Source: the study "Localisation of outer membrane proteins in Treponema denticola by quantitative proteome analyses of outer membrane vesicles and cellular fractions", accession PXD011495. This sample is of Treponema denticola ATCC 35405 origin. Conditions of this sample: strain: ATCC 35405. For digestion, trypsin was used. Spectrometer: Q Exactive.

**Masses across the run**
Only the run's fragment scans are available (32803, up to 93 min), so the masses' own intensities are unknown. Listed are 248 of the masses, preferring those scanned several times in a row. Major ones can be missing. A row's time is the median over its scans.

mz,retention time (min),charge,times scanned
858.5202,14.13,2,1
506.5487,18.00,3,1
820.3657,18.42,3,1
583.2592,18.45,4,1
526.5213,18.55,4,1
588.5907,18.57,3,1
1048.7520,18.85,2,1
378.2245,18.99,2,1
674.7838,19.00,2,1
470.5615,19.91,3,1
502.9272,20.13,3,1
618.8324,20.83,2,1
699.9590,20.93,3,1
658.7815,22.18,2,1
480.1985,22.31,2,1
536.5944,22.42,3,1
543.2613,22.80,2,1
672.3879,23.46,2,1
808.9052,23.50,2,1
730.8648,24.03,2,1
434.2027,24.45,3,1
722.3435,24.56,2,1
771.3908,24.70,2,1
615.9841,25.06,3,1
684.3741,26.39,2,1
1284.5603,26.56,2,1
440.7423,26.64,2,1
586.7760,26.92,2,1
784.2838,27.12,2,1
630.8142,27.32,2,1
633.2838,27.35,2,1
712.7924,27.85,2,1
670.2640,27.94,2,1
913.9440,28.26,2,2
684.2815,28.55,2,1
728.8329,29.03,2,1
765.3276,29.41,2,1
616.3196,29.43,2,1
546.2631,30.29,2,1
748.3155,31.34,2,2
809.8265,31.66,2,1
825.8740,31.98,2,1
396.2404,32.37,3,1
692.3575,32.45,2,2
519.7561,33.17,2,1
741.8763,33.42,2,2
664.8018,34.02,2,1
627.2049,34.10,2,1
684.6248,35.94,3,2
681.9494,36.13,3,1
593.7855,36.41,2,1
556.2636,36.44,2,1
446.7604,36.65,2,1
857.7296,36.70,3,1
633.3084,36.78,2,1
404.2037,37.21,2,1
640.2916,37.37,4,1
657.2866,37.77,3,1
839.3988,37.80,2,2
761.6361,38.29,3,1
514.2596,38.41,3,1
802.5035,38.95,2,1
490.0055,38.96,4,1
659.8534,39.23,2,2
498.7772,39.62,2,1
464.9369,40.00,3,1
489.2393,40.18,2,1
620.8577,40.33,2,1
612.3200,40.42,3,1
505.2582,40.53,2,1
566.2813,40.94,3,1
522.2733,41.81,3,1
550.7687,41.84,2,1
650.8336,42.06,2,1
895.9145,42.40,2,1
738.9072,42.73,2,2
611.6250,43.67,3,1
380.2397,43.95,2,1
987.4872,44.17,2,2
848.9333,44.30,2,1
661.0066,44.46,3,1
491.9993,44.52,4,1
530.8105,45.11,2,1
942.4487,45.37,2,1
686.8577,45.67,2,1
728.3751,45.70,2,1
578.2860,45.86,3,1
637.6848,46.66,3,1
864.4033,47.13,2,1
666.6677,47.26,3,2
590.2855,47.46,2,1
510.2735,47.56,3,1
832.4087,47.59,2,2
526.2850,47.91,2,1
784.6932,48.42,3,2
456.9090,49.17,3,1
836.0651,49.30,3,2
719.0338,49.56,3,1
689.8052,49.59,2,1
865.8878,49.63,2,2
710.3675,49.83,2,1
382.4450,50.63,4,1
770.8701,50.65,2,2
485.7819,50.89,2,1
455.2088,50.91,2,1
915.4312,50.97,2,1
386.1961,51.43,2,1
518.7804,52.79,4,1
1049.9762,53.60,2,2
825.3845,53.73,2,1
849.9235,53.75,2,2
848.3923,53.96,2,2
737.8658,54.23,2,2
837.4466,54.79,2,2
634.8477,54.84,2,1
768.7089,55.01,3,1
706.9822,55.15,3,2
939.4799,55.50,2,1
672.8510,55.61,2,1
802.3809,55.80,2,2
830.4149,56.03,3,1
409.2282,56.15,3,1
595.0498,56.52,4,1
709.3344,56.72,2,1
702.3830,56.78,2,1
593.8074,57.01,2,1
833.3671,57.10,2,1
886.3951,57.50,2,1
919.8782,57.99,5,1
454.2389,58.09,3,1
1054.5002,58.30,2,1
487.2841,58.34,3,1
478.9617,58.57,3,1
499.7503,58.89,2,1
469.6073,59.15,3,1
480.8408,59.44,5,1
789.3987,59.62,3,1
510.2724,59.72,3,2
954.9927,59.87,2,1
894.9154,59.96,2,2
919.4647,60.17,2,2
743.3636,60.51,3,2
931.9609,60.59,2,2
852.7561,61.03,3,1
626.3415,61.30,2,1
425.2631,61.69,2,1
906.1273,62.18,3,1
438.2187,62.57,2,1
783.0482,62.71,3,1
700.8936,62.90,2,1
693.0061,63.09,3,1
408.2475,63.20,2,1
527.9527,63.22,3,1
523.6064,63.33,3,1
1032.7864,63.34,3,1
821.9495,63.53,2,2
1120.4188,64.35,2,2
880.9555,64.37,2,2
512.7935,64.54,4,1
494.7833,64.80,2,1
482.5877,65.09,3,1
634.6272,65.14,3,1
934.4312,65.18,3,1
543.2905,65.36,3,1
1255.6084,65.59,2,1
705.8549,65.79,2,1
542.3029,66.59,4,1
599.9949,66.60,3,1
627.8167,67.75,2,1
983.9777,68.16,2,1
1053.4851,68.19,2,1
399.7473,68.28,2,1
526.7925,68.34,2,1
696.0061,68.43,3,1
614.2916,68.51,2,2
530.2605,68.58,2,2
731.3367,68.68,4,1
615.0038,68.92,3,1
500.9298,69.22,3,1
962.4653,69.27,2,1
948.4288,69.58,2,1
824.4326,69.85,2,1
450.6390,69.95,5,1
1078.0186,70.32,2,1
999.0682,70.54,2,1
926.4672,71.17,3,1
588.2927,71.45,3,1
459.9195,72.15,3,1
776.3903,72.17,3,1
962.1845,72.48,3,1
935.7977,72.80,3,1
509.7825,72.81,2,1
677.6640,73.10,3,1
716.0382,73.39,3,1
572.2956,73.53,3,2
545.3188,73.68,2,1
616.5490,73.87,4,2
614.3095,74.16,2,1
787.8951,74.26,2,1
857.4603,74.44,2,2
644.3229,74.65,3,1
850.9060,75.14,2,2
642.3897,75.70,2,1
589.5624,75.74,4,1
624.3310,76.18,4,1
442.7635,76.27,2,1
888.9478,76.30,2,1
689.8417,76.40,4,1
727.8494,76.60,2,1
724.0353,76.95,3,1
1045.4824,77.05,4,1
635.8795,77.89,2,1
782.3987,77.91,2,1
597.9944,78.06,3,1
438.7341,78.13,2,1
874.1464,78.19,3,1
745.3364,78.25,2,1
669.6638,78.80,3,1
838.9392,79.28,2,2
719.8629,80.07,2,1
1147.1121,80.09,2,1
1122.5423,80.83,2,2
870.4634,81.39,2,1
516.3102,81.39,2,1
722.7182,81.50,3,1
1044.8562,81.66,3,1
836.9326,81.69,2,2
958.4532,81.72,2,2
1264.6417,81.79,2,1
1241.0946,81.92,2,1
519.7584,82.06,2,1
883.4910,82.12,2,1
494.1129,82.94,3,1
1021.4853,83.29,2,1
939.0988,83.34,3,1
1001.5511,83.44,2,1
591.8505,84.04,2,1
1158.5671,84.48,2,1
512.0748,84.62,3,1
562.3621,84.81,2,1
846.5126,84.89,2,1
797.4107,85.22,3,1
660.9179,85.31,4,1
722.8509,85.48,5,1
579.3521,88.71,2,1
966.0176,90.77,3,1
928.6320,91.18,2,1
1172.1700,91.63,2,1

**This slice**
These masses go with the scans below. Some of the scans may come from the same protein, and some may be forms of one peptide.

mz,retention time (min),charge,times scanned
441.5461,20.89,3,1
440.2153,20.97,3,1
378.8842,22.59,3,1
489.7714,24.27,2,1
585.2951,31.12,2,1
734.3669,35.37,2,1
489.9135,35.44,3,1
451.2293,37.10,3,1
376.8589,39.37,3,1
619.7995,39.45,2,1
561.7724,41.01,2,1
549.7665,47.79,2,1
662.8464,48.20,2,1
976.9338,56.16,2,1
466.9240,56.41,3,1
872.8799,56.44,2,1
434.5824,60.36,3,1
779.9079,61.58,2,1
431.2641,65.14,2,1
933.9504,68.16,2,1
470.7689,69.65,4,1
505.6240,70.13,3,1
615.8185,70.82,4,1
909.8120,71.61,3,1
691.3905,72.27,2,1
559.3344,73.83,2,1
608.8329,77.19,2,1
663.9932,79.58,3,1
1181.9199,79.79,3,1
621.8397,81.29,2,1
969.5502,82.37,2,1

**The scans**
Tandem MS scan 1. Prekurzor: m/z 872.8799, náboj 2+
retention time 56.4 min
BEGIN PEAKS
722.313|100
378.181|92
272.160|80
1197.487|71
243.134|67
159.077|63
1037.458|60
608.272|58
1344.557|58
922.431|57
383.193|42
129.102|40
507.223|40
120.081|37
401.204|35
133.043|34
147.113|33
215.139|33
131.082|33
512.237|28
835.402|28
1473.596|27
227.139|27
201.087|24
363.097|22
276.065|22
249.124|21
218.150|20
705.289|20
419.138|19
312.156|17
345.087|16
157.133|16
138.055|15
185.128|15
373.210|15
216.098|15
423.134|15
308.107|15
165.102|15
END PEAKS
What each peak is: immonium F (120.081) | y1-H2O+ (129.102) | a2+ (131.082) | immonium C(cam) (133.043) | y1+ (147.113) | internal AI-CO (157.133) | b2+ (159.077) | internal AI (185.128) | internal IE-CO (215.139) | internal NT (216.098) | y2+ (218.150) | internal IE (243.134) | b3+ (272.160) | internal C[+57.0215]D (276.065) | internal FC[+57.0215] (308.107) | internal C[+57.0215]DS-H2O (345.087) | internal C[+57.0215]DS (363.097) | a4+ (373.210) | y3+ (378.181) | b4-H2O+ (383.193) | b4+ (401.204) | internal FC[+57.0215]D (423.134) | y4+ (507.223) | y5+ (608.272) | y6-NH3+ (705.289) | y6+ (722.313) | y7+ (835.402) | y8+ (922.431) | y9+ (1037.458) | y10+ (1197.487) | y11+ (1344.557) | y12+ (1473.596)
Peptide call: SAIEFC[+57.0215]DSINTEC[+57.0215]AK
P(correct): 0.99
Protein: UDP-N-acetylmuramoyl-tripeptide--D-alanyl-D-alanine ligase (murF, Q73NF3)

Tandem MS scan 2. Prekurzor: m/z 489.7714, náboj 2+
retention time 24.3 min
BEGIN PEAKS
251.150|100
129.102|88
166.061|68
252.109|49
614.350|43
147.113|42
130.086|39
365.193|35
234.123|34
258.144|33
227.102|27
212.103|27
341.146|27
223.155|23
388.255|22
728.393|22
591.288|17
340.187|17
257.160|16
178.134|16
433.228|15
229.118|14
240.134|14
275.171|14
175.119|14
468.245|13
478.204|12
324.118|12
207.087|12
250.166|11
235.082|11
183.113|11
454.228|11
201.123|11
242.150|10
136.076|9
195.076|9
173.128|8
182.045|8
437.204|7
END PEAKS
What each peak is: y1-H2O+ (129.102) | y1-NH3+ (130.086) | y1+ (147.113) | internal NP (212.103) | a2+ (223.155) | internal PE (227.102) | internal LQ (242.150) | b2+ (251.150) | internal HN (252.109) | y2-H2O+ (257.160) | y2-NH3+ (258.144) | y2+ (275.171) | internal PEL (340.187) | internal NPE (341.146) | b3+ (365.193) | y3+ (388.255) | y7++ (433.228) | internal NPEL (454.228) | internal PELQ (468.245) | internal HNPE (478.204) | b5+ (591.288) | y5+ (614.350) | y6+ (728.393)
Peptide call: IHNPELQK
P(correct): 0.99
Protein: Aspartate--tRNA(Asp/Asn) ligase (aspS, Q73MC2)

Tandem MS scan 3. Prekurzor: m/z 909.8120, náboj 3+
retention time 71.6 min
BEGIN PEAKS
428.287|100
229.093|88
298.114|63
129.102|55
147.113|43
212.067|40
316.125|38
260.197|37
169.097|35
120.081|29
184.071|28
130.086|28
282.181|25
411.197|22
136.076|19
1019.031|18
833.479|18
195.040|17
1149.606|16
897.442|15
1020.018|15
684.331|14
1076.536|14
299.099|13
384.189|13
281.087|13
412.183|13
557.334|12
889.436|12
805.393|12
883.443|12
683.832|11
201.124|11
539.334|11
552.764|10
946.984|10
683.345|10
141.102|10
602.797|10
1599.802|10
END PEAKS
What each peak is: immonium F (120.081) | y1-H2O+ (129.102) | y1-NH3+ (130.086) | immonium Y (136.076) | internal PA-CO (141.102) | y1+ (147.113) | internal PA (169.097) | internal SL (201.124) | b2-NH3+ (212.067) | b2+ (229.093) | y2+ (260.197) | internal PAL (282.181) | b3-H2O+ (298.114) | b3-NH3+ (299.099) | b3+ (316.125) | b4-H2O+ (411.197) | b4-NH3+ (412.183) | y4+ (428.287) | y5+ (557.334) | y7+ (833.479)
Peptide call: NNSLFIPLRGENQDGHVYIEPALK picked at isotope +3
P(correct): 0.40
Alternatives: NNSLFIPLRGEN[+0.9840]QDGHVYIEPALK picked at isotope +2 [0.40]; NNSLFIPLRGENQ[+0.9840]DGHVYIEPALK picked at isotope +2 [0.10]
Protein: UDP-N-acetylmuramoyl-tripeptide--D-alanyl-D-alanine ligase (murF, Q73NF3)

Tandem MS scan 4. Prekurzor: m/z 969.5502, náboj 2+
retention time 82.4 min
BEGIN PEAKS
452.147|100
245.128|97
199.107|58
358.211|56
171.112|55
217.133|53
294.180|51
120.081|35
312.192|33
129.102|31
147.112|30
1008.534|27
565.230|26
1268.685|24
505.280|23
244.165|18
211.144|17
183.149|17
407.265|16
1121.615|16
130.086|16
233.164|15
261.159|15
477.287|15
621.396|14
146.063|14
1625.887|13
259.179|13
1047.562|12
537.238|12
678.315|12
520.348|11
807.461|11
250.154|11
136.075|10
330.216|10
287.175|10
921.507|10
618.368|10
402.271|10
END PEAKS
What each peak is: immonium F (120.081) | y1-H2O+ (129.102) | y1-NH3+ (130.086) | y1+ (147.112) | a2+ (171.112) | internal PL-CO (183.149) | b2+ (199.107) | internal PL (211.144) | internal PF-CO (217.133) | internal FI-CO (233.164) | internal PF (245.128) | internal FI (261.159) | y2+ (294.180) | b3+ (312.192) | internal LPF (358.211) | y3+ (407.265) | internal PFIF (505.280) | y4+ (520.348) | y5+ (621.396) | y7+ (807.461) | y8+ (921.507) | y9+ (1008.534) | y10+ (1121.615) | y11+ (1268.685) | y14+ (1625.887)
Peptide call: TPLPFIFLSNGETLLFK picked at isotope +1
P(correct): 0.90
Protein: Type I restriction-modification system, R subunit (hsdR-2, Q73J29)

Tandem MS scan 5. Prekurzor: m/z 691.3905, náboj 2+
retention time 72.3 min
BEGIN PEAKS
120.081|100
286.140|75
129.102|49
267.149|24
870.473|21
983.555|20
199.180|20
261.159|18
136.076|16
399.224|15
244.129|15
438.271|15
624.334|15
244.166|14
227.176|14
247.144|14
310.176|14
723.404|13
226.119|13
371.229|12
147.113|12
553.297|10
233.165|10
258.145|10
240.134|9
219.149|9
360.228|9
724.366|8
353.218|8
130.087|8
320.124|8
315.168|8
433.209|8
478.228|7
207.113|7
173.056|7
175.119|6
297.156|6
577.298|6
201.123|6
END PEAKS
What each peak is: immonium F (120.081) | y1-H2O+ (129.102) | y1-NH3+ (130.087) | immonium Y (136.076) | y1+ (147.113) | b2+ (173.056) | internal LI-CO (199.180) | internal FV-CO (219.149) | internal LI (227.176) | internal LF-CO (233.165) | internal DK (244.129) | internal FV (247.144) | a3+ (258.145) | internal LF (261.159) | b3+ (286.140) | y2+ (310.176) | internal ADK (315.168) | internal LFV (360.228) | a4+ (371.229) | b4+ (399.224) | internal FVAD (433.209) | y3+ (438.271) | internal ADKY (478.228) | y4+ (553.297) | y5+ (624.334) | y6+ (723.404) | y7+ (870.473) | y8+ (983.555)
Peptide call: GDLILFVADKYK
P(correct): 0.99
Protein: Aspartate--tRNA(Asp/Asn) ligase (aspS, Q73MC2)

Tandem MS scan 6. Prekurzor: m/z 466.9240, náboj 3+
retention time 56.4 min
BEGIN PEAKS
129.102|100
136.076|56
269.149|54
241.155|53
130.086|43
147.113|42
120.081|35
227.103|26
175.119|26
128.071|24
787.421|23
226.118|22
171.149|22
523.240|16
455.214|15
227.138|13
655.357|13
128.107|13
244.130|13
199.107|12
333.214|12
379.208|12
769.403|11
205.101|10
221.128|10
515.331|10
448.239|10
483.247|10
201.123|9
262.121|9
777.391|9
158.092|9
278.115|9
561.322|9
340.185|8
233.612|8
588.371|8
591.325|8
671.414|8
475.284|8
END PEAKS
What each peak is: immonium F (120.081) | y1-NH3+ (158.092) | y1+ (175.119) | b3++ (205.101) | b4++ (233.612) | b5++ (262.121) | y4+ (515.331) | b5+ (523.240)
Peptide call: RDHGGITFLNLR
P(correct): 0.90
Protein: Aspartate--tRNA(Asp/Asn) ligase (aspS, Q73MC2)

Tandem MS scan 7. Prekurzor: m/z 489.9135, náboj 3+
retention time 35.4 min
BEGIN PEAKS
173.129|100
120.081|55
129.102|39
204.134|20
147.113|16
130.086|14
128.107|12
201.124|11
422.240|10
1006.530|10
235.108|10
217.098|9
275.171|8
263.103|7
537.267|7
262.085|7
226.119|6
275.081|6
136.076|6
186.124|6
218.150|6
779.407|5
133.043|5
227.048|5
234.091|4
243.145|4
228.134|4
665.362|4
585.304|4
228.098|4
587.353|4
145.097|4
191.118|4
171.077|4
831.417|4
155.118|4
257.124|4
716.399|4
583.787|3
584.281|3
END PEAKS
What each peak is: immonium F (120.081) | y1-H2O+ (129.102) | y1-NH3+ (130.086) | immonium C(cam) (133.043) | y1+ (147.113) | a2+ (173.129) | y2-H2O+ (186.124) | b2+ (201.124) | y2+ (204.134) | internal LN (228.134) | internal TC[+57.0215]-CO (234.091) | internal DF-CO (235.108) | internal NK (243.145) | internal TC[+57.0215] (262.085) | internal DF (263.103) | internal C[+57.0215]GG (275.081) | y3+ (275.171) | y4+ (422.240) | y5+ (537.267) | y11++ (583.787) | y6+ (665.362) | y7+ (779.407) | y10+ (1006.530)
Peptide call: TVTC[+57.0215]GGLNKDFAGK
P(correct): 0.99
Protein: Aspartate--tRNA(Asp/Asn) ligase (aspS, Q73MC2)

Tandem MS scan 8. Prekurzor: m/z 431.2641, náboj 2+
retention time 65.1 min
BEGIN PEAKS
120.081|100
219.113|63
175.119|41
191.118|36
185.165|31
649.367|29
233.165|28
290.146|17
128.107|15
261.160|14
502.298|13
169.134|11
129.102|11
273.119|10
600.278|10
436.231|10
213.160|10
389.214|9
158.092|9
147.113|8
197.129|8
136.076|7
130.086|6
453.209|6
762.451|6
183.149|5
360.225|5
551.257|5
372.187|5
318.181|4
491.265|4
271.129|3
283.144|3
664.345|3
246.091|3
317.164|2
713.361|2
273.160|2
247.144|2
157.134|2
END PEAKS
What each peak is: immonium F (120.081) | y1-NH3+ (158.092) | y1+ (175.119) | a2+ (185.165) | b2+ (213.160) | internal LF-CO (233.165) | internal LF (261.160) | y2-NH3+ (273.119) | y2+ (290.146) | b3+ (360.225) | y3-NH3+ (372.187) | y3+ (389.214) | y4+ (502.298) | y5+ (649.367) | y6+ (762.451)
Peptide call: VLFLVDR
P(correct): 0.99
Protein: Type I restriction-modification system, R subunit (hsdR-2, Q73J29)

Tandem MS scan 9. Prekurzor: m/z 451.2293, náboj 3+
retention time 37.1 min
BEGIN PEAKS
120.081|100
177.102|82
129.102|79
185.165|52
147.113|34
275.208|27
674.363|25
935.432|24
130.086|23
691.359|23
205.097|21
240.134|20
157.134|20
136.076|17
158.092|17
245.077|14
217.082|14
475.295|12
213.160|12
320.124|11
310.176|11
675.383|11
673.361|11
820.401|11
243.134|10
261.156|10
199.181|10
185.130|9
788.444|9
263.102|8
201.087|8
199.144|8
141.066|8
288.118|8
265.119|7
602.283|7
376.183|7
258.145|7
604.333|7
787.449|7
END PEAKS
What each peak is: immonium F (120.081) | y1-H2O+ (129.102) | y1-NH3+ (130.086) | y1+ (147.113) | internal GF-CO (177.102) | a2+ (185.165) | internal EA (201.087) | internal GF (205.097) | b2+ (213.160) | internal ES (217.082) | internal EK-H2O (240.134) | internal DE (245.077) | internal EK (258.145) | internal FD (263.102) | y2+ (275.208) | internal SEA (288.118) | internal GFD (320.124) | y4+ (475.295) | y5+ (604.333) | y6-H2O+ (673.361) | y6+ (691.359) | y7+ (820.401) | y8+ (935.432)
Peptide call: IVGFDESEAEKK
P(correct): 0.99
Protein: Aspartate--tRNA(Asp/Asn) ligase (aspS, Q73MC2)

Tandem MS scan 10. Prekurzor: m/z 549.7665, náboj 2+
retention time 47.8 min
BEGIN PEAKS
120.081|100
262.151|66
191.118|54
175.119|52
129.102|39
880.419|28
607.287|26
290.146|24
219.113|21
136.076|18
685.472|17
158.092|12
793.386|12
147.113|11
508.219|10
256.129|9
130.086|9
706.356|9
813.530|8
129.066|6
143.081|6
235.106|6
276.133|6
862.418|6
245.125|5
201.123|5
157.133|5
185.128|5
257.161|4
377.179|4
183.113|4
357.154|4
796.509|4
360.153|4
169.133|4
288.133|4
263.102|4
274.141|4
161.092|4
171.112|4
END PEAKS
What each peak is: immonium F (120.081) | y1-NH3+ (158.092) | y1+ (175.119) | a2+ (191.118) | b2+ (219.113) | internal FS (235.106) | y2-NH3+ (245.125) | internal SSV-H2O (256.129) | y2+ (262.151) | internal SSV (274.141) | b3-H2O+ (288.133) | y3-NH3+ (360.153) | y3+ (377.179) | y4+ (508.219) | y5+ (607.287) | y6+ (706.356) | y7+ (793.386) | y8+ (880.419)
Peptide call: AFSSVVMDSR
P(correct): 0.99
Protein: UDP-N-acetylmuramoyl-tripeptide--D-alanyl-D-alanine ligase (murF, Q73NF3)

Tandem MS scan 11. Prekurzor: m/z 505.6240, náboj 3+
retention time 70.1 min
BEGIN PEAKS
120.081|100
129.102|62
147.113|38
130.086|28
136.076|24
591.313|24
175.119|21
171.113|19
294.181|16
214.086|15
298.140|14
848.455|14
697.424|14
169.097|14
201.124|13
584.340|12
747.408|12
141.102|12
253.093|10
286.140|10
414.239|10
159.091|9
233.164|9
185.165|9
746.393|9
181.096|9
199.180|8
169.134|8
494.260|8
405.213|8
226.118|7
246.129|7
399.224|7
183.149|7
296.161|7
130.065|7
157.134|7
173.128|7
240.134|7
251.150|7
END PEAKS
What each peak is: immonium F (120.081) | y1-H2O+ (129.102) | y1-NH3+ (130.086) | b3-H2O++ (141.102) | y1+ (147.113) | internal PA (169.097) | b2+ (171.113) | internal DLG (286.140) | y2+ (294.181) | y5++ (296.161) | internal PAE (298.140) | internal DLGL (399.224) | y3-H2O+ (405.213) | b4+ (414.239) | y4+ (494.260) | b6+ (584.340) | y5+ (591.313) | b7+ (697.424)
Peptide call: LGKDLGLLNPAEFK
P(correct): 0.99
Protein: Aspartate--tRNA(Asp/Asn) ligase (aspS, Q73MC2)

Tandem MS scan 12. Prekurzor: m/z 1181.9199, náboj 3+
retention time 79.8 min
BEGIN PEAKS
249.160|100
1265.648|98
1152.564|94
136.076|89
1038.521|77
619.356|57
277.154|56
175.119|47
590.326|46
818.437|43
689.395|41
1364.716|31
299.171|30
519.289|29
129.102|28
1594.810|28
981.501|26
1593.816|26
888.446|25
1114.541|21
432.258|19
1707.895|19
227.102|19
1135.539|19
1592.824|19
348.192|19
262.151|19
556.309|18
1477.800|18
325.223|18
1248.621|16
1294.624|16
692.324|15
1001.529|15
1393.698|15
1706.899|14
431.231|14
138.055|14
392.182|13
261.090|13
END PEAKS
What each peak is: immonium Y (136.076) | y1+ (175.119) | internal PE (227.102) | a2+ (249.160) | internal ME (261.090) | b2+ (277.154) | internal PVK (325.223) | b3+ (348.192) | internal DLY (392.182) | b4-H2O+ (431.231) | y4+ (432.258) | y5+ (519.289) | y6+ (590.326) | y7+ (689.395) | y8+ (818.437) | y9+ (981.501) | y10+ (1038.521) | y11-NH3+ (1135.539) | y11+ (1152.564) | y12-NH3+ (1248.621) | y12+ (1265.648) | y13+ (1364.716) | y14+ (1477.800) | y15+ (1592.824) | y15+ iso1 (1593.816) | y15+ iso2 (1594.810)
Peptide call: YIATMEENPEPVKGDLYDLVLNGYEVASGSIR picked at isotope +1
P(correct): 0.90
Protein: Aspartate--tRNA(Asp/Asn) ligase (aspS, Q73MC2)

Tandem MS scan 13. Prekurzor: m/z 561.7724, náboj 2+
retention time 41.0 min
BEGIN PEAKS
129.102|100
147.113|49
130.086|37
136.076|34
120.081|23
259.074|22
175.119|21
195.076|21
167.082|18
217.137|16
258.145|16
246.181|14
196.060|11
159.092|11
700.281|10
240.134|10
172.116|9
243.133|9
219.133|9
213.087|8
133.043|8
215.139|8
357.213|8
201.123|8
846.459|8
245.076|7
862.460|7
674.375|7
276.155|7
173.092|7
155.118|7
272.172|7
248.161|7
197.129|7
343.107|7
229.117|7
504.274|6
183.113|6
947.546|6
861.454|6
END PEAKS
What each peak is: y1-H2O+ (129.102) | y1-NH3+ (130.086) | y1+ (147.113) | b2-CH4SO+ (213.087) | y2+ (246.181) | b2-H2O+ (259.074) | y3-H2O+ (357.213) | y6+ (674.375) | y8+ (846.459)
Peptide call: EM[+15.9949]ATGEIEVK
P(correct): 0.85
Alternatives: something unlisted [0.15]
Protein: Aspartate--tRNA(Asp/Asn) ligase (aspS, Q73MC2)

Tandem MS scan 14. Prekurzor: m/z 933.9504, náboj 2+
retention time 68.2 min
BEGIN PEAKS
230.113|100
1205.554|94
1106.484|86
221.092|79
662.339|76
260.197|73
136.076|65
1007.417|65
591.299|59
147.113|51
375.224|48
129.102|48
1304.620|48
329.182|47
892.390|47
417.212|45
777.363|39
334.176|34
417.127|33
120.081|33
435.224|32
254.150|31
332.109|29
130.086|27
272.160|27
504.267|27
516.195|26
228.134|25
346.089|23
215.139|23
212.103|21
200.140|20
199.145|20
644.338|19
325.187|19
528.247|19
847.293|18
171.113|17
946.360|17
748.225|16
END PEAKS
What each peak is: y1-H2O+ (129.102) | y1-NH3+ (130.086) | immonium Y (136.076) | y1+ (147.113) | internal GL (171.113) | internal VV (199.145) | internal QV-CO (200.140) | internal TQ-H2O (212.103) | internal LT (215.139) | b2+ (221.092) | internal QV (228.134) | internal TQ (230.113) | internal GLT-H2O (254.150) | y2+ (260.197) | internal GLT (272.160) | internal TQV (329.182) | internal SED (332.109) | b3+ (334.176) | internal DDD (346.089) | y3+ (375.224) | internal DDDA (417.127) | b4-H2O+ (417.212) | b4+ (435.224) | y4+ (504.267) | y5+ (591.299) | b6-H2O+ (644.338) | y7+ (777.363) | y8+ (892.390) | y9+ (1007.417) | y10+ (1106.484) | y12+ (1304.620)
Peptide call: YGLTQVVVDDDASEDLK
P(correct): 0.99
Protein: Aspartate--tRNA(Asp/Asn) ligase (aspS, Q73MC2)

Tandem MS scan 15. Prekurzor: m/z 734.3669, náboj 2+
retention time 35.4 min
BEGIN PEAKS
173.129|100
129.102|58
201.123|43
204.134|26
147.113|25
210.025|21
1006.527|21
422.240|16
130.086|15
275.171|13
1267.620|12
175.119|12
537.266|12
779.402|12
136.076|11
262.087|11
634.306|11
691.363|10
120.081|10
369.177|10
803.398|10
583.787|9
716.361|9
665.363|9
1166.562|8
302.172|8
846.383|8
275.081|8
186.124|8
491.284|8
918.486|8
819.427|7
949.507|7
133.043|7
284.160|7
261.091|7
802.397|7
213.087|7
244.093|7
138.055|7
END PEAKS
The same neutral mass as scan 7, at another charge and at about the same time. Shared peaks include that scan's y2+, y3+, y4+, y5+, y6+, y7+, y10+ and y11++.
What each peak is: immonium F (120.081) | y1-H2O+ (129.102) | y1-NH3+ (130.086) | immonium C(cam) (133.043) | y1+ (147.113) | a2+ (173.129) | y2-H2O+ (186.124) | b2+ (201.123) | y2+ (204.134) | internal TC[+57.0215] (262.087) | internal C[+57.0215]GG (275.081) | y3+ (275.171) | b3-H2O+ (284.160) | b3+ (302.172) | y4+ (422.240) | y5+ (537.266) | y11++ (583.787) | y12++ (634.306) | y6+ (665.363) | y7+ (779.402) | y9+ (949.507) | y10+ (1006.527) | y11+ (1166.562) | y12+ (1267.620)
Peptide call: TVTC[+57.0215]GGLNKDFAGK
P(correct): 0.99
Protein: Aspartate--tRNA(Asp/Asn) ligase (aspS, Q73MC2)

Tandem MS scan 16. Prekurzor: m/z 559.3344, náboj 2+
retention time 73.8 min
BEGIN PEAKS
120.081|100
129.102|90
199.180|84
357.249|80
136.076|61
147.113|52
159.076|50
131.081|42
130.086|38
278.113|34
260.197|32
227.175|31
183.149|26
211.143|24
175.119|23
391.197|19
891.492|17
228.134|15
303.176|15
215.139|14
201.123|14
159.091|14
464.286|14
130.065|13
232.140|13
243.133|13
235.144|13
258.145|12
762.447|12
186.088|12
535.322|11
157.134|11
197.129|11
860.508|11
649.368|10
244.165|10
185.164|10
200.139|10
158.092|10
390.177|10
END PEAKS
What each peak is: immonium F (120.081) | y1-H2O+ (129.102) | y1-NH3+ (130.086) | y1+ (147.113) | a2+ (199.180) | b2+ (227.175) | y2+ (260.197) | internal NAGF (390.177) | y4+ (464.286) | y5+ (535.322) | y6+ (649.368) | y7+ (762.447) | y8+ (891.492)
Peptide call: LLEINAGFIK
P(correct): 0.99
Protein: Type I restriction-modification system, R subunit (hsdR-2, Q73J29)

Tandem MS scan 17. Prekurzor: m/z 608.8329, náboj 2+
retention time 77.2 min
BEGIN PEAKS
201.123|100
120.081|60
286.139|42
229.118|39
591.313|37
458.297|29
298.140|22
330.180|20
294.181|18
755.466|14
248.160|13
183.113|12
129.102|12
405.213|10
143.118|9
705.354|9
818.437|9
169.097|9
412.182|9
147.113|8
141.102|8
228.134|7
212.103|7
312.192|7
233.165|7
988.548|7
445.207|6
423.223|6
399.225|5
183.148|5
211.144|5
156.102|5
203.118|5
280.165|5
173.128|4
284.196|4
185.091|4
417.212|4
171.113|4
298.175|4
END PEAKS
Relative to scan 11, the neutral mass is about 298.20 Da lighter. Recurring here: scan 11's y1+, y2+ and y5+. Moved by the same mass: that scan's b6+ to 286.139 (b3+ here), b7+ to 399.225 (b4+ here).
What each peak is: immonium F (120.081) | y1-H2O+ (129.102) | internal PA-CO (141.102) | internal LG-CO (143.118) | y1+ (147.113) | internal PA (169.097) | internal LG (171.113) | a2+ (201.123) | internal NP (212.103) | internal LN (228.134) | b2+ (229.118) | internal LGL (284.196) | b3+ (286.139) | y2+ (294.181) | internal PAE (298.140) | b4+ (399.225) | y3-H2O+ (405.213) | internal NPAE (412.182) | y3+ (423.223) | internal PAEF (445.207) | y5+ (591.313) | y6+ (705.354) | y7+ (818.437) | y9+ (988.548)
Peptide call: DLGLLNPAEFK
P(correct): 0.99
Protein: Aspartate--tRNA(Asp/Asn) ligase (aspS, Q73MC2)

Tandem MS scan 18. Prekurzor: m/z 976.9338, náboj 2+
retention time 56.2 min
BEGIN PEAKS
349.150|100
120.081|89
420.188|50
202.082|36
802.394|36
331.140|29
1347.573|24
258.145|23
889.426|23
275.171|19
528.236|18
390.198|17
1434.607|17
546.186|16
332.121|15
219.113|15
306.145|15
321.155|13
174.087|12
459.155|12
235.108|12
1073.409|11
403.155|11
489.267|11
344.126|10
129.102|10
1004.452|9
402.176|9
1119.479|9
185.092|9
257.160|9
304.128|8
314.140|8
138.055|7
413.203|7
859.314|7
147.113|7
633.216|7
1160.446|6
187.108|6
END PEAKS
What each peak is: immonium F (120.081) | y1-H2O+ (129.102) | y1+ (147.113) | a2+ (174.087) | internal SP (185.092) | internal VS (187.108) | b2+ (202.082) | internal FA (219.113) | internal SF (235.108) | y2-H2O+ (257.160) | y2-NH3+ (258.145) | y2+ (275.171) | internal SFA (306.145) | a3+ (321.155) | b3-H2O+ (331.140) | b3-NH3+ (332.121) | internal PMD (344.126) | b3+ (349.150) | y3+ (390.198) | b4-H2O+ (402.176) | internal PSEV (413.203) | b4+ (420.188) | internal PMDD (459.155) | y4+ (489.267) | internal PMDDS (546.186) | y7+ (802.394) | y8+ (889.426) | y9+ (1004.452) | y10+ (1119.479) | y12+ (1347.573) | y13+ (1434.607)
Peptide call: NSFAVSPMDDSPSEVDQK
P(correct): 0.99
Protein: Aspartate--tRNA(Asp/Asn) ligase (aspS, Q73MC2)

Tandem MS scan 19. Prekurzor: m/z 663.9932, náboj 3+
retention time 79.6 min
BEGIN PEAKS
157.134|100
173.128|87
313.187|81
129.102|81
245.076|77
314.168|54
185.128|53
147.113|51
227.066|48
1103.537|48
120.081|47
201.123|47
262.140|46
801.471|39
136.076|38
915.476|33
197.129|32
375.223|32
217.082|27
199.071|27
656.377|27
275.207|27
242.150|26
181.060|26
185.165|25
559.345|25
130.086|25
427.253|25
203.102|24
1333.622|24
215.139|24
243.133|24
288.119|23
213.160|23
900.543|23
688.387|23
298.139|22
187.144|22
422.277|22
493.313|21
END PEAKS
What each peak is: immonium F (120.081) | y1-H2O+ (129.102) | y1-NH3+ (130.086) | immonium Y (136.076) | y1+ (147.113) | a2+ (217.082) | b2-H2O+ (227.066) | b2+ (245.076) | y2+ (275.207) | internal TEG (288.119) | y3+ (422.277) | y4+ (493.313) | y5+ (656.377) | y7+ (915.476) | y9+ (1103.537) | y11+ (1333.622)
Peptide call: EDVLSLTEGMMQYAFKK
P(correct): 0.99
Protein: Aspartate--tRNA(Asp/Asn) ligase (aspS, Q73MC2)

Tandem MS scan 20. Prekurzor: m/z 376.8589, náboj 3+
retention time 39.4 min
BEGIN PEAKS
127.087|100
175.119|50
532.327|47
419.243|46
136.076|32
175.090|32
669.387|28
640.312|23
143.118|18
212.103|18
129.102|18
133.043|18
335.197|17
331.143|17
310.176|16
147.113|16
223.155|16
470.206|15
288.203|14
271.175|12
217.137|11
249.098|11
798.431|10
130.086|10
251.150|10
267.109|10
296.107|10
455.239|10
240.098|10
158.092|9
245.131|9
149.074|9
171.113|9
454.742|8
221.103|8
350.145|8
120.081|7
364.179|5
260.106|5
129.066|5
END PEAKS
What each peak is: y1-NH3+ (158.092) | a2+ (175.090) | y1+ (175.119) | internal IM-CO (217.137) | internal HI-CO (223.155) | internal IM (245.131) | internal EH-H2O (249.098) | internal HI (251.150) | internal MQ (260.106) | internal EH (267.109) | y2-NH3+ (271.175) | y2+ (288.203) | b3+ (331.143) | y5++ (335.197) | y3+ (419.243) | y7-H2O++ (454.742) | y7-NH3++ (455.239) | y4+ (532.327) | y5+ (669.387) | y6+ (798.431)
Peptide call: AMQEHIMLR
P(correct): 0.99
Protein: Aspartate--tRNA(Asp/Asn) ligase (aspS, Q73MC2)

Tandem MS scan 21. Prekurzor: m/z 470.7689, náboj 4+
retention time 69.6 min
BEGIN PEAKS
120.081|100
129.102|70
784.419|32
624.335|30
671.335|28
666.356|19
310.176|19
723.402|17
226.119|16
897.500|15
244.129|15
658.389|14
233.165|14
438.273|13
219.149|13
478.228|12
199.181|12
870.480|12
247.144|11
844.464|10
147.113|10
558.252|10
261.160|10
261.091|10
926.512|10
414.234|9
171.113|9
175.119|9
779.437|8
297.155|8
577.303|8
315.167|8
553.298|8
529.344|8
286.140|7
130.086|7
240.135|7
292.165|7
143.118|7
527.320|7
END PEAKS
Against scan 5, the neutral mass is about 498.28 Da heavier. Shared peaks include scan 5's y1+, y2+, y3+, y4+, y5+, y6+ and y7+. Moved by the same mass: that scan's b2+ to 671.335 (b7+ here), b3+ to 784.419 (b8+ here), b4+ to 897.500 (b9+ here).
What each peak is: immonium F (120.081) | y1-H2O+ (129.102) | y1-NH3+ (130.086) | a2+ (143.118) | y1+ (147.113) | b2+ (171.113) | internal FV-CO (219.149) | internal LF-CO (233.165) | internal DK (244.129) | internal FV (247.144) | internal LF (261.160) | internal GDL (286.140) | y2-H2O+ (292.165) | internal EKG-H2O (297.155) | y2+ (310.176) | internal EKG (315.167) | internal KGDL (414.234) | y3+ (438.273) | internal ADKY (478.228) | y4+ (553.298) | y5+ (624.335) | b7+ (671.335) | y6+ (723.402) | b8+ (784.419) | y7+ (870.480) | b9+ (897.500)
Peptide call: LGAEKGDLILFVADKYK
P(correct): 0.99
Protein: Aspartate--tRNA(Asp/Asn) ligase (aspS, Q73MC2)

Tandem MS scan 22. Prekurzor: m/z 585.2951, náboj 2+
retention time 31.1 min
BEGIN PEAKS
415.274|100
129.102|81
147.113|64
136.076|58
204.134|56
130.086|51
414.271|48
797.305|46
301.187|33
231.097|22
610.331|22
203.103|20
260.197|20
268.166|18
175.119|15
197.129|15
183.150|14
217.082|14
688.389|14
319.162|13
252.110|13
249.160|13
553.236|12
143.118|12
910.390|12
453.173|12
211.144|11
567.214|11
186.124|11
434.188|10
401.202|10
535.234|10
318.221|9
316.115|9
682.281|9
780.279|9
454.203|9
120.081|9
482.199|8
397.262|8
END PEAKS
What each peak is: y1-H2O+ (129.102) | y1-NH3+ (130.086) | y1+ (147.113) | a2+ (203.103) | b2+ (231.097) | y2+ (260.197) | internal AED (316.115) | internal HAED (453.173) | a4+ (454.203) | b4+ (482.199) | b5+ (553.236) | b6+ (682.281) | y6+ (688.389) | b7-NH3+ (780.279) | b7+ (797.305) | b8+ (910.390)
Peptide call: TENHAEDILK
P(correct): 0.99
Protein: Type I restriction-modification system, R subunit (hsdR-2, Q73J29)

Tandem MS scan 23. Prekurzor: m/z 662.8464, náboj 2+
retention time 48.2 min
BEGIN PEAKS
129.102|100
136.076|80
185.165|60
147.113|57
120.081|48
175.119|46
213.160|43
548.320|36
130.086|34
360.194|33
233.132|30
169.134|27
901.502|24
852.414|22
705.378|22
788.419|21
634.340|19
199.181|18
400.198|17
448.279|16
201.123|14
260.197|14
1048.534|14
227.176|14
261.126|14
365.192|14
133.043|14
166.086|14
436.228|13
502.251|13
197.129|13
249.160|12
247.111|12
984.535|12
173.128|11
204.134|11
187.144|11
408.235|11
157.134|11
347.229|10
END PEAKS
What each peak is: y1-H2O+ (129.102) | y1-NH3+ (130.086) | y1+ (147.113) | a2+ (185.165) | b2+ (213.160) | y2+ (260.197) | y3+ (347.229) | b3+ (360.194) | y4+ (448.279) | y6+ (634.340) | y7+ (705.378) | y8-CH4SO+ (788.419) | y8+ (852.414) | y9-CH4SO+ (901.502) | y10-CH4SO+ (1048.534)
Peptide call: IVM[+15.9949]IM[+15.9949]AGETSIK
P(correct): 0.99
Protein: Aspartate--tRNA(Asp/Asn) ligase (aspS, Q73MC2)

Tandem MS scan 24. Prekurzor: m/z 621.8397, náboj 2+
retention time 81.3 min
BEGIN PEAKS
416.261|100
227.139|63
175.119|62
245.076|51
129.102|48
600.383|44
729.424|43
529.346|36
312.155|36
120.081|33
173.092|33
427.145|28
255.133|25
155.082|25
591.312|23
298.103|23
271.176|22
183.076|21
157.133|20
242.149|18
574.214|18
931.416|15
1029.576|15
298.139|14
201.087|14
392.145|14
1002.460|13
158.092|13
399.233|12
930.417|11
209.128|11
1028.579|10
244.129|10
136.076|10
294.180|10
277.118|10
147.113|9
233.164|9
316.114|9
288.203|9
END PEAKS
Compared with scan 17, the neutral mass is about 26.01 Da heavier. Shared peaks include scan 17's y1+, y2+ and y5+. Shifted by that mass: that scan's b2+ to 255.133, b3+ to 312.155.
What each peak is: immonium F (120.081) | y1-H2O+ (129.102) | y1+ (147.113) | a2+ (227.139) | b2+ (255.133) | y2+ (294.180) | internal PAE (298.139) | b3+ (312.155) | y5+ (591.312)
Peptide call: [+26.0157]-DLGLLNPAEFK
P(correct): 0.65
Alternatives: something unlisted [0.35]
Protein: Aspartate--tRNA(Asp/Asn) ligase (aspS, Q73MC2), if the peptide is right

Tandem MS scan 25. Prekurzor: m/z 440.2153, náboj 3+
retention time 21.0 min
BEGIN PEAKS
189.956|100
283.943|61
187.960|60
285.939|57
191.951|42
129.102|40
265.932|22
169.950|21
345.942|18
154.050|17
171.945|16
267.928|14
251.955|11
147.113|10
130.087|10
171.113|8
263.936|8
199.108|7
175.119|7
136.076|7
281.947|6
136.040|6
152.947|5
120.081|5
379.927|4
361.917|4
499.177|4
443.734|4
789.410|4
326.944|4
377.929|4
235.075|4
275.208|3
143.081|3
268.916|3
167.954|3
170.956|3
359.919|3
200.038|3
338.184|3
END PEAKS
What each peak is: y1-H2O+ (129.102) | y1-NH3+ (130.087) | y1+ (147.113) | b2+ (235.075) | y2+ (275.208) | y6++ (338.184) | y9++ (443.734) | y8+ (789.410)
Peptide call: SM[+15.9949]PTPGGN[+0.9840]GDIKK
P(correct): 0.50
Alternatives: something unlisted [0.50]
Protein: Type I restriction-modification system, R subunit (hsdR-2, Q73J29), if the peptide is right

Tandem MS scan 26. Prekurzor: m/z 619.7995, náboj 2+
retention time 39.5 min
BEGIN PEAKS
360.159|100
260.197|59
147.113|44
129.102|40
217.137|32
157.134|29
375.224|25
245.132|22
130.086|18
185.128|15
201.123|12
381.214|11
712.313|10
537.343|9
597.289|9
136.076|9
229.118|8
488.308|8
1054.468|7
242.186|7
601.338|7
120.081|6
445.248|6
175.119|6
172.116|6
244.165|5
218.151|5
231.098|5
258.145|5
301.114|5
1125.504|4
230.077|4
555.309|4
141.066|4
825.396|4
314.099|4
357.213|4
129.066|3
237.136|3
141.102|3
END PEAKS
What each peak is: y1-H2O+ (129.102) | y1-NH3+ (130.086) | immonium Y (136.076) | y1+ (147.113) | a2+ (157.134) | b2+ (185.128) | y2-NH3+ (201.123) | y2+ (218.151) | internal GGD (230.077) | internal AGGD (301.114) | y3+ (381.214) | y5+ (597.289) | y6+ (712.313) | y7+ (825.396) | y10+ (1054.468) | y11+ (1125.504)
Peptide call: LAGGDIDSEYAK
P(correct): 0.99
Protein: Type I restriction-modification system, R subunit (hsdR-2, Q73J29)

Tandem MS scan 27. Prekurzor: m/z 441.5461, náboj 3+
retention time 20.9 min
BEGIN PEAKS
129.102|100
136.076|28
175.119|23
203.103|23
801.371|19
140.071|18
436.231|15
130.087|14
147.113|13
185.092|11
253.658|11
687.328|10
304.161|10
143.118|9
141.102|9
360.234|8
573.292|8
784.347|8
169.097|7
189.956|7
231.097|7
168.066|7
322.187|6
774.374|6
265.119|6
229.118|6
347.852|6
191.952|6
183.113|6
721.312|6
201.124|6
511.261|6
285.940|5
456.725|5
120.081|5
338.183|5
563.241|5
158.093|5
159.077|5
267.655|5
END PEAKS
What each peak is: immonium F (120.081) | immonium Y (136.076) | y1-NH3+ (158.093) | y1+ (175.119) | a2+ (203.103) | b2+ (231.097) | y2+ (322.187) | y3+ (436.231) | y7-NH3++ (456.725) | y4+ (573.292) | y5+ (687.328) | y6-NH3+ (784.347) | y6+ (801.371)
Peptide call: TEYKNNHNFR
P(correct): 0.99
Protein: Type I restriction-modification system, R subunit (hsdR-2, Q73J29)

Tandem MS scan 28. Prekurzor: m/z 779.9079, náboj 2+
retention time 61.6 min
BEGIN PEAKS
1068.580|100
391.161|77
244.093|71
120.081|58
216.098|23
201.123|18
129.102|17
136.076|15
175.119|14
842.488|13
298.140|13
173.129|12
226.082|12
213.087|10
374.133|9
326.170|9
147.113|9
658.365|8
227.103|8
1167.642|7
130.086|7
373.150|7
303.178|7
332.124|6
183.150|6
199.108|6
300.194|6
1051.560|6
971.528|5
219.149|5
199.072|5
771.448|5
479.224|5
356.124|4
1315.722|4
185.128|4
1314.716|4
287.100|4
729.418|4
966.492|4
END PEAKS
What each peak is: immonium F (120.081) | y1+ (175.119) | internal AI (185.128) | internal PE-CO (199.108) | a2+ (216.098) | b2-H2O+ (226.082) | internal PE (227.103) | b2+ (244.093) | internal PEA (298.140) | internal VPE (326.170) | b3-H2O+ (373.150) | b3-NH3+ (374.133) | b3+ (391.161) | y6+ (658.365) | y7+ (771.448) | y8+ (842.488) | y9+ (971.528) | y10-NH3+ (1051.560) | y10+ (1068.580) | y11+ (1167.642) | y12+ (1314.716) | y12+ iso1 (1315.722)
Peptide call: NEFVPEAINAQAVR picked at isotope +1
P(correct): 0.99
Protein: Type I restriction-modification system, R subunit (hsdR-2, Q73J29)

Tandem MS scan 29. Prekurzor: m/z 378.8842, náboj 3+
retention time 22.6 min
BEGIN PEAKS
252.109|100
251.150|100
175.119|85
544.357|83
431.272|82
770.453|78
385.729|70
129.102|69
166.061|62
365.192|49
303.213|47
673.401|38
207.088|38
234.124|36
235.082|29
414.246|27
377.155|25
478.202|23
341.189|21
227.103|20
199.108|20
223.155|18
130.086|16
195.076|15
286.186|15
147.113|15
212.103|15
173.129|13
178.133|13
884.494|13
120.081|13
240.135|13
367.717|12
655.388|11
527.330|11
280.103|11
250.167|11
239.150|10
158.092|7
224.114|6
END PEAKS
Against scan 2, the neutral mass is about 156.10 Da heavier. Recurring here: that scan's b2+ and b3+. Moved by the same mass: that scan's y1+ to 303.213 (y2+ here), y2+ to 431.272 (y3+ here), y3+ to 544.357 (y4+ here), y5+ to 770.453 (y6+ here), y6+ to 884.494 (y7+ here).
What each peak is: y1-NH3+ (158.092) | y1+ (175.119) | internal PE-CO (199.108) | internal NP (212.103) | a2+ (223.155) | internal HN-CO (224.114) | internal PE (227.103) | b2+ (251.150) | internal HN (252.109) | y2-NH3+ (286.186) | y2+ (303.213) | y8+++ (341.189) | b3+ (365.192) | y6++ (385.729) | y3-NH3+ (414.246) | y3+ (431.272) | internal HNPE (478.202) | y4-NH3+ (527.330) | y4+ (544.357) | y5-H2O+ (655.388) | y5+ (673.401) | y6+ (770.453) | y7+ (884.494)
Peptide call: IHNPELQKR
P(correct): 0.99
Protein: Aspartate--tRNA(Asp/Asn) ligase (aspS, Q73MC2)

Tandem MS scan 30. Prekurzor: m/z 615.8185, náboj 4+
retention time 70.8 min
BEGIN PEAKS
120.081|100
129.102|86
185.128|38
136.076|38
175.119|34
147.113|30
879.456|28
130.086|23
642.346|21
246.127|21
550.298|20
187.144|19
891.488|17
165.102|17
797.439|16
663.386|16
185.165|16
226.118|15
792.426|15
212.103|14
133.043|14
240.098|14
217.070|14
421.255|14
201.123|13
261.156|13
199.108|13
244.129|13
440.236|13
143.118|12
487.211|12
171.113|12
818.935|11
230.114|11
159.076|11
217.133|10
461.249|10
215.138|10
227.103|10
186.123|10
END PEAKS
What each peak is: immonium F (120.081) | y1-H2O+ (129.102) | y1-NH3+ (130.086) | immonium C(cam) (133.043) | y1+ (147.113) | a2+ (230.114) | b2-H2O+ (240.098) | y2-NH3+ (244.129) | y2+ (261.156) | y14-H2O++ (797.439) | y16++ (891.488)
Peptide call: QEFC[+57.0215]IAVEGLVRPRPDSMINK picked at isotope +1
P(correct): 0.60
Alternatives: something unlisted [0.40]
Protein: Aspartate--tRNA(Asp/Asn) ligase (aspS, Q73MC2), if the peptide is right

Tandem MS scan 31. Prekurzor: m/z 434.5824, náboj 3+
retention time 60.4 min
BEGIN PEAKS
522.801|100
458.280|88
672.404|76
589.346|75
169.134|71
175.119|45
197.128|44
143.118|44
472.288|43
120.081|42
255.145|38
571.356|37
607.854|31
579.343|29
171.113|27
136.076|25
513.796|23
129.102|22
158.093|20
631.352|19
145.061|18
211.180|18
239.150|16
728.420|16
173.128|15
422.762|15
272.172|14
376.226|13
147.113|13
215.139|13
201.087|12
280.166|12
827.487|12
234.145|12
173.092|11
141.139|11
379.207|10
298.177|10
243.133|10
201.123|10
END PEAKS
What each peak is: immonium F (120.081) | internal GL-CO (143.118) | b2+ (145.061) | y1-NH3+ (158.093) | internal GL (171.113) | internal EA-CO (173.092) | y1+ (175.119) | internal EA (201.087) | internal LE-CO (215.139) | internal LE (243.133) | y3+ (379.207) | y7++ (422.762) | y8++ (458.280) | y9-H2O++ (513.796) | y9++ (522.801) | y10++ (579.343) | y5+ (589.346) | y11++ (607.854) | y6-NH3+ (728.420) | y7-NH3+ (827.487)
Peptide call: SGLEAVRPLFGR
P(correct): 0.99
Protein: UDP-N-acetylmuramoyl-tripeptide--D-alanyl-D-alanine ligase (murF, Q73NF3)

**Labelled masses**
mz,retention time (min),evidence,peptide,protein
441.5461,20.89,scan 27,TEYKNNHNFR,hsdR-2
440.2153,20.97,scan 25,SM[+15.9949]PTPGGN[+0.9840]GDIKK (uncertain),"hsdR-2, if the peptide is right"
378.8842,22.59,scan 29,IHNPELQKR,aspS
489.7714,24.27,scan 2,IHNPELQK,aspS
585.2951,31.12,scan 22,TENHAEDILK,hsdR-2
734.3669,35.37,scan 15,TVTC[+57.0215]GGLNKDFAGK,aspS
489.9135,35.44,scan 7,TVTC[+57.0215]GGLNKDFAGK,aspS
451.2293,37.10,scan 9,IVGFDESEAEKK,aspS
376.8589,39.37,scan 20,AMQEHIMLR,aspS
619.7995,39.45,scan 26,LAGGDIDSEYAK,hsdR-2
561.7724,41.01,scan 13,EM[+15.9949]ATGEIEVK,aspS
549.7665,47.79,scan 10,AFSSVVMDSR,murF
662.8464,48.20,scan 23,IVM[+15.9949]IM[+15.9949]AGETSIK,aspS
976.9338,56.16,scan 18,NSFAVSPMDDSPSEVDQK,aspS
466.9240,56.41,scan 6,RDHGGITFLNLR,aspS
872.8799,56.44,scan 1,SAIEFC[+57.0215]DSINTEC[+57.0215]AK,murF
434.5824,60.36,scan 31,SGLEAVRPLFGR,murF
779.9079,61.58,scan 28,NEFVPEAINAQAVR picked at isotope +1,hsdR-2
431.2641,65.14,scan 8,VLFLVDR,hsdR-2
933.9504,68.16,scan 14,YGLTQVVVDDDASEDLK,aspS
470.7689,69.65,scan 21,LGAEKGDLILFVADKYK,aspS
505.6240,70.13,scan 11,LGKDLGLLNPAEFK,aspS
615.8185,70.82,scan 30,QEFC[+57.0215]IAVEGLVRPRPDSMINK picked at isotope +1 (uncertain),"aspS, if the peptide is right"
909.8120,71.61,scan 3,NNSLFIPLRGENQDGHVYIEPALK picked at isotope +3 (uncertain),murF
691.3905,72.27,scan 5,GDLILFVADKYK,aspS
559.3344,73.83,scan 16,LLEINAGFIK,hsdR-2
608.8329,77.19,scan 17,DLGLLNPAEFK,aspS
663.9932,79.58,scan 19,EDVLSLTEGMMQYAFKK,aspS
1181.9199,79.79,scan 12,YIATMEENPEPVKGDLYDLVLNGYEVASGSIR picked at isotope +1,aspS
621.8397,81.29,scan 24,[+26.0157]-DLGLLNPAEFK (uncertain),"aspS, if the peptide is right"
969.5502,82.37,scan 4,TPLPFIFLSNGETLLFK picked at isotope +1,hsdR-2

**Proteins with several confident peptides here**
- Scans 1, 3, 10 and 31: 4 peptides of UDP-N-acetylmuramoyl-tripeptide--D-alanyl-D-alanine ligase (murF, Q73NF3). These scans cover residues 37-46, 50-73, 325-336 and 360-374 of its 476 residues.
- Scans 2, 5, 6, 7, 9, 11, 12, 13, 14, 15, 17, 18, 19, 20, 21, 23 and 29: 16 peptides of Aspartate--tRNA(Asp/Asn) ligase (aspS, Q73MC2). These scans cover residues 7-20, 32-43, 46-62, 91-100, 140-148, 249-265, 388-404, 417-430, 463-503, 507-518, 543-554 and 562-579 of its 590 residues. Scans 24 and 30 may belong here too.
- Scans 4, 8, 16, 22, 26, 27 and 28: 7 peptides of Type I restriction-modification system, R subunit (hsdR-2, Q73J29). These scans cover residues 2-11, 40-53, 110-126, 150-161, 225-231, 482-491 and 722-731 of its 934 residues. Scan 25 may belong here too.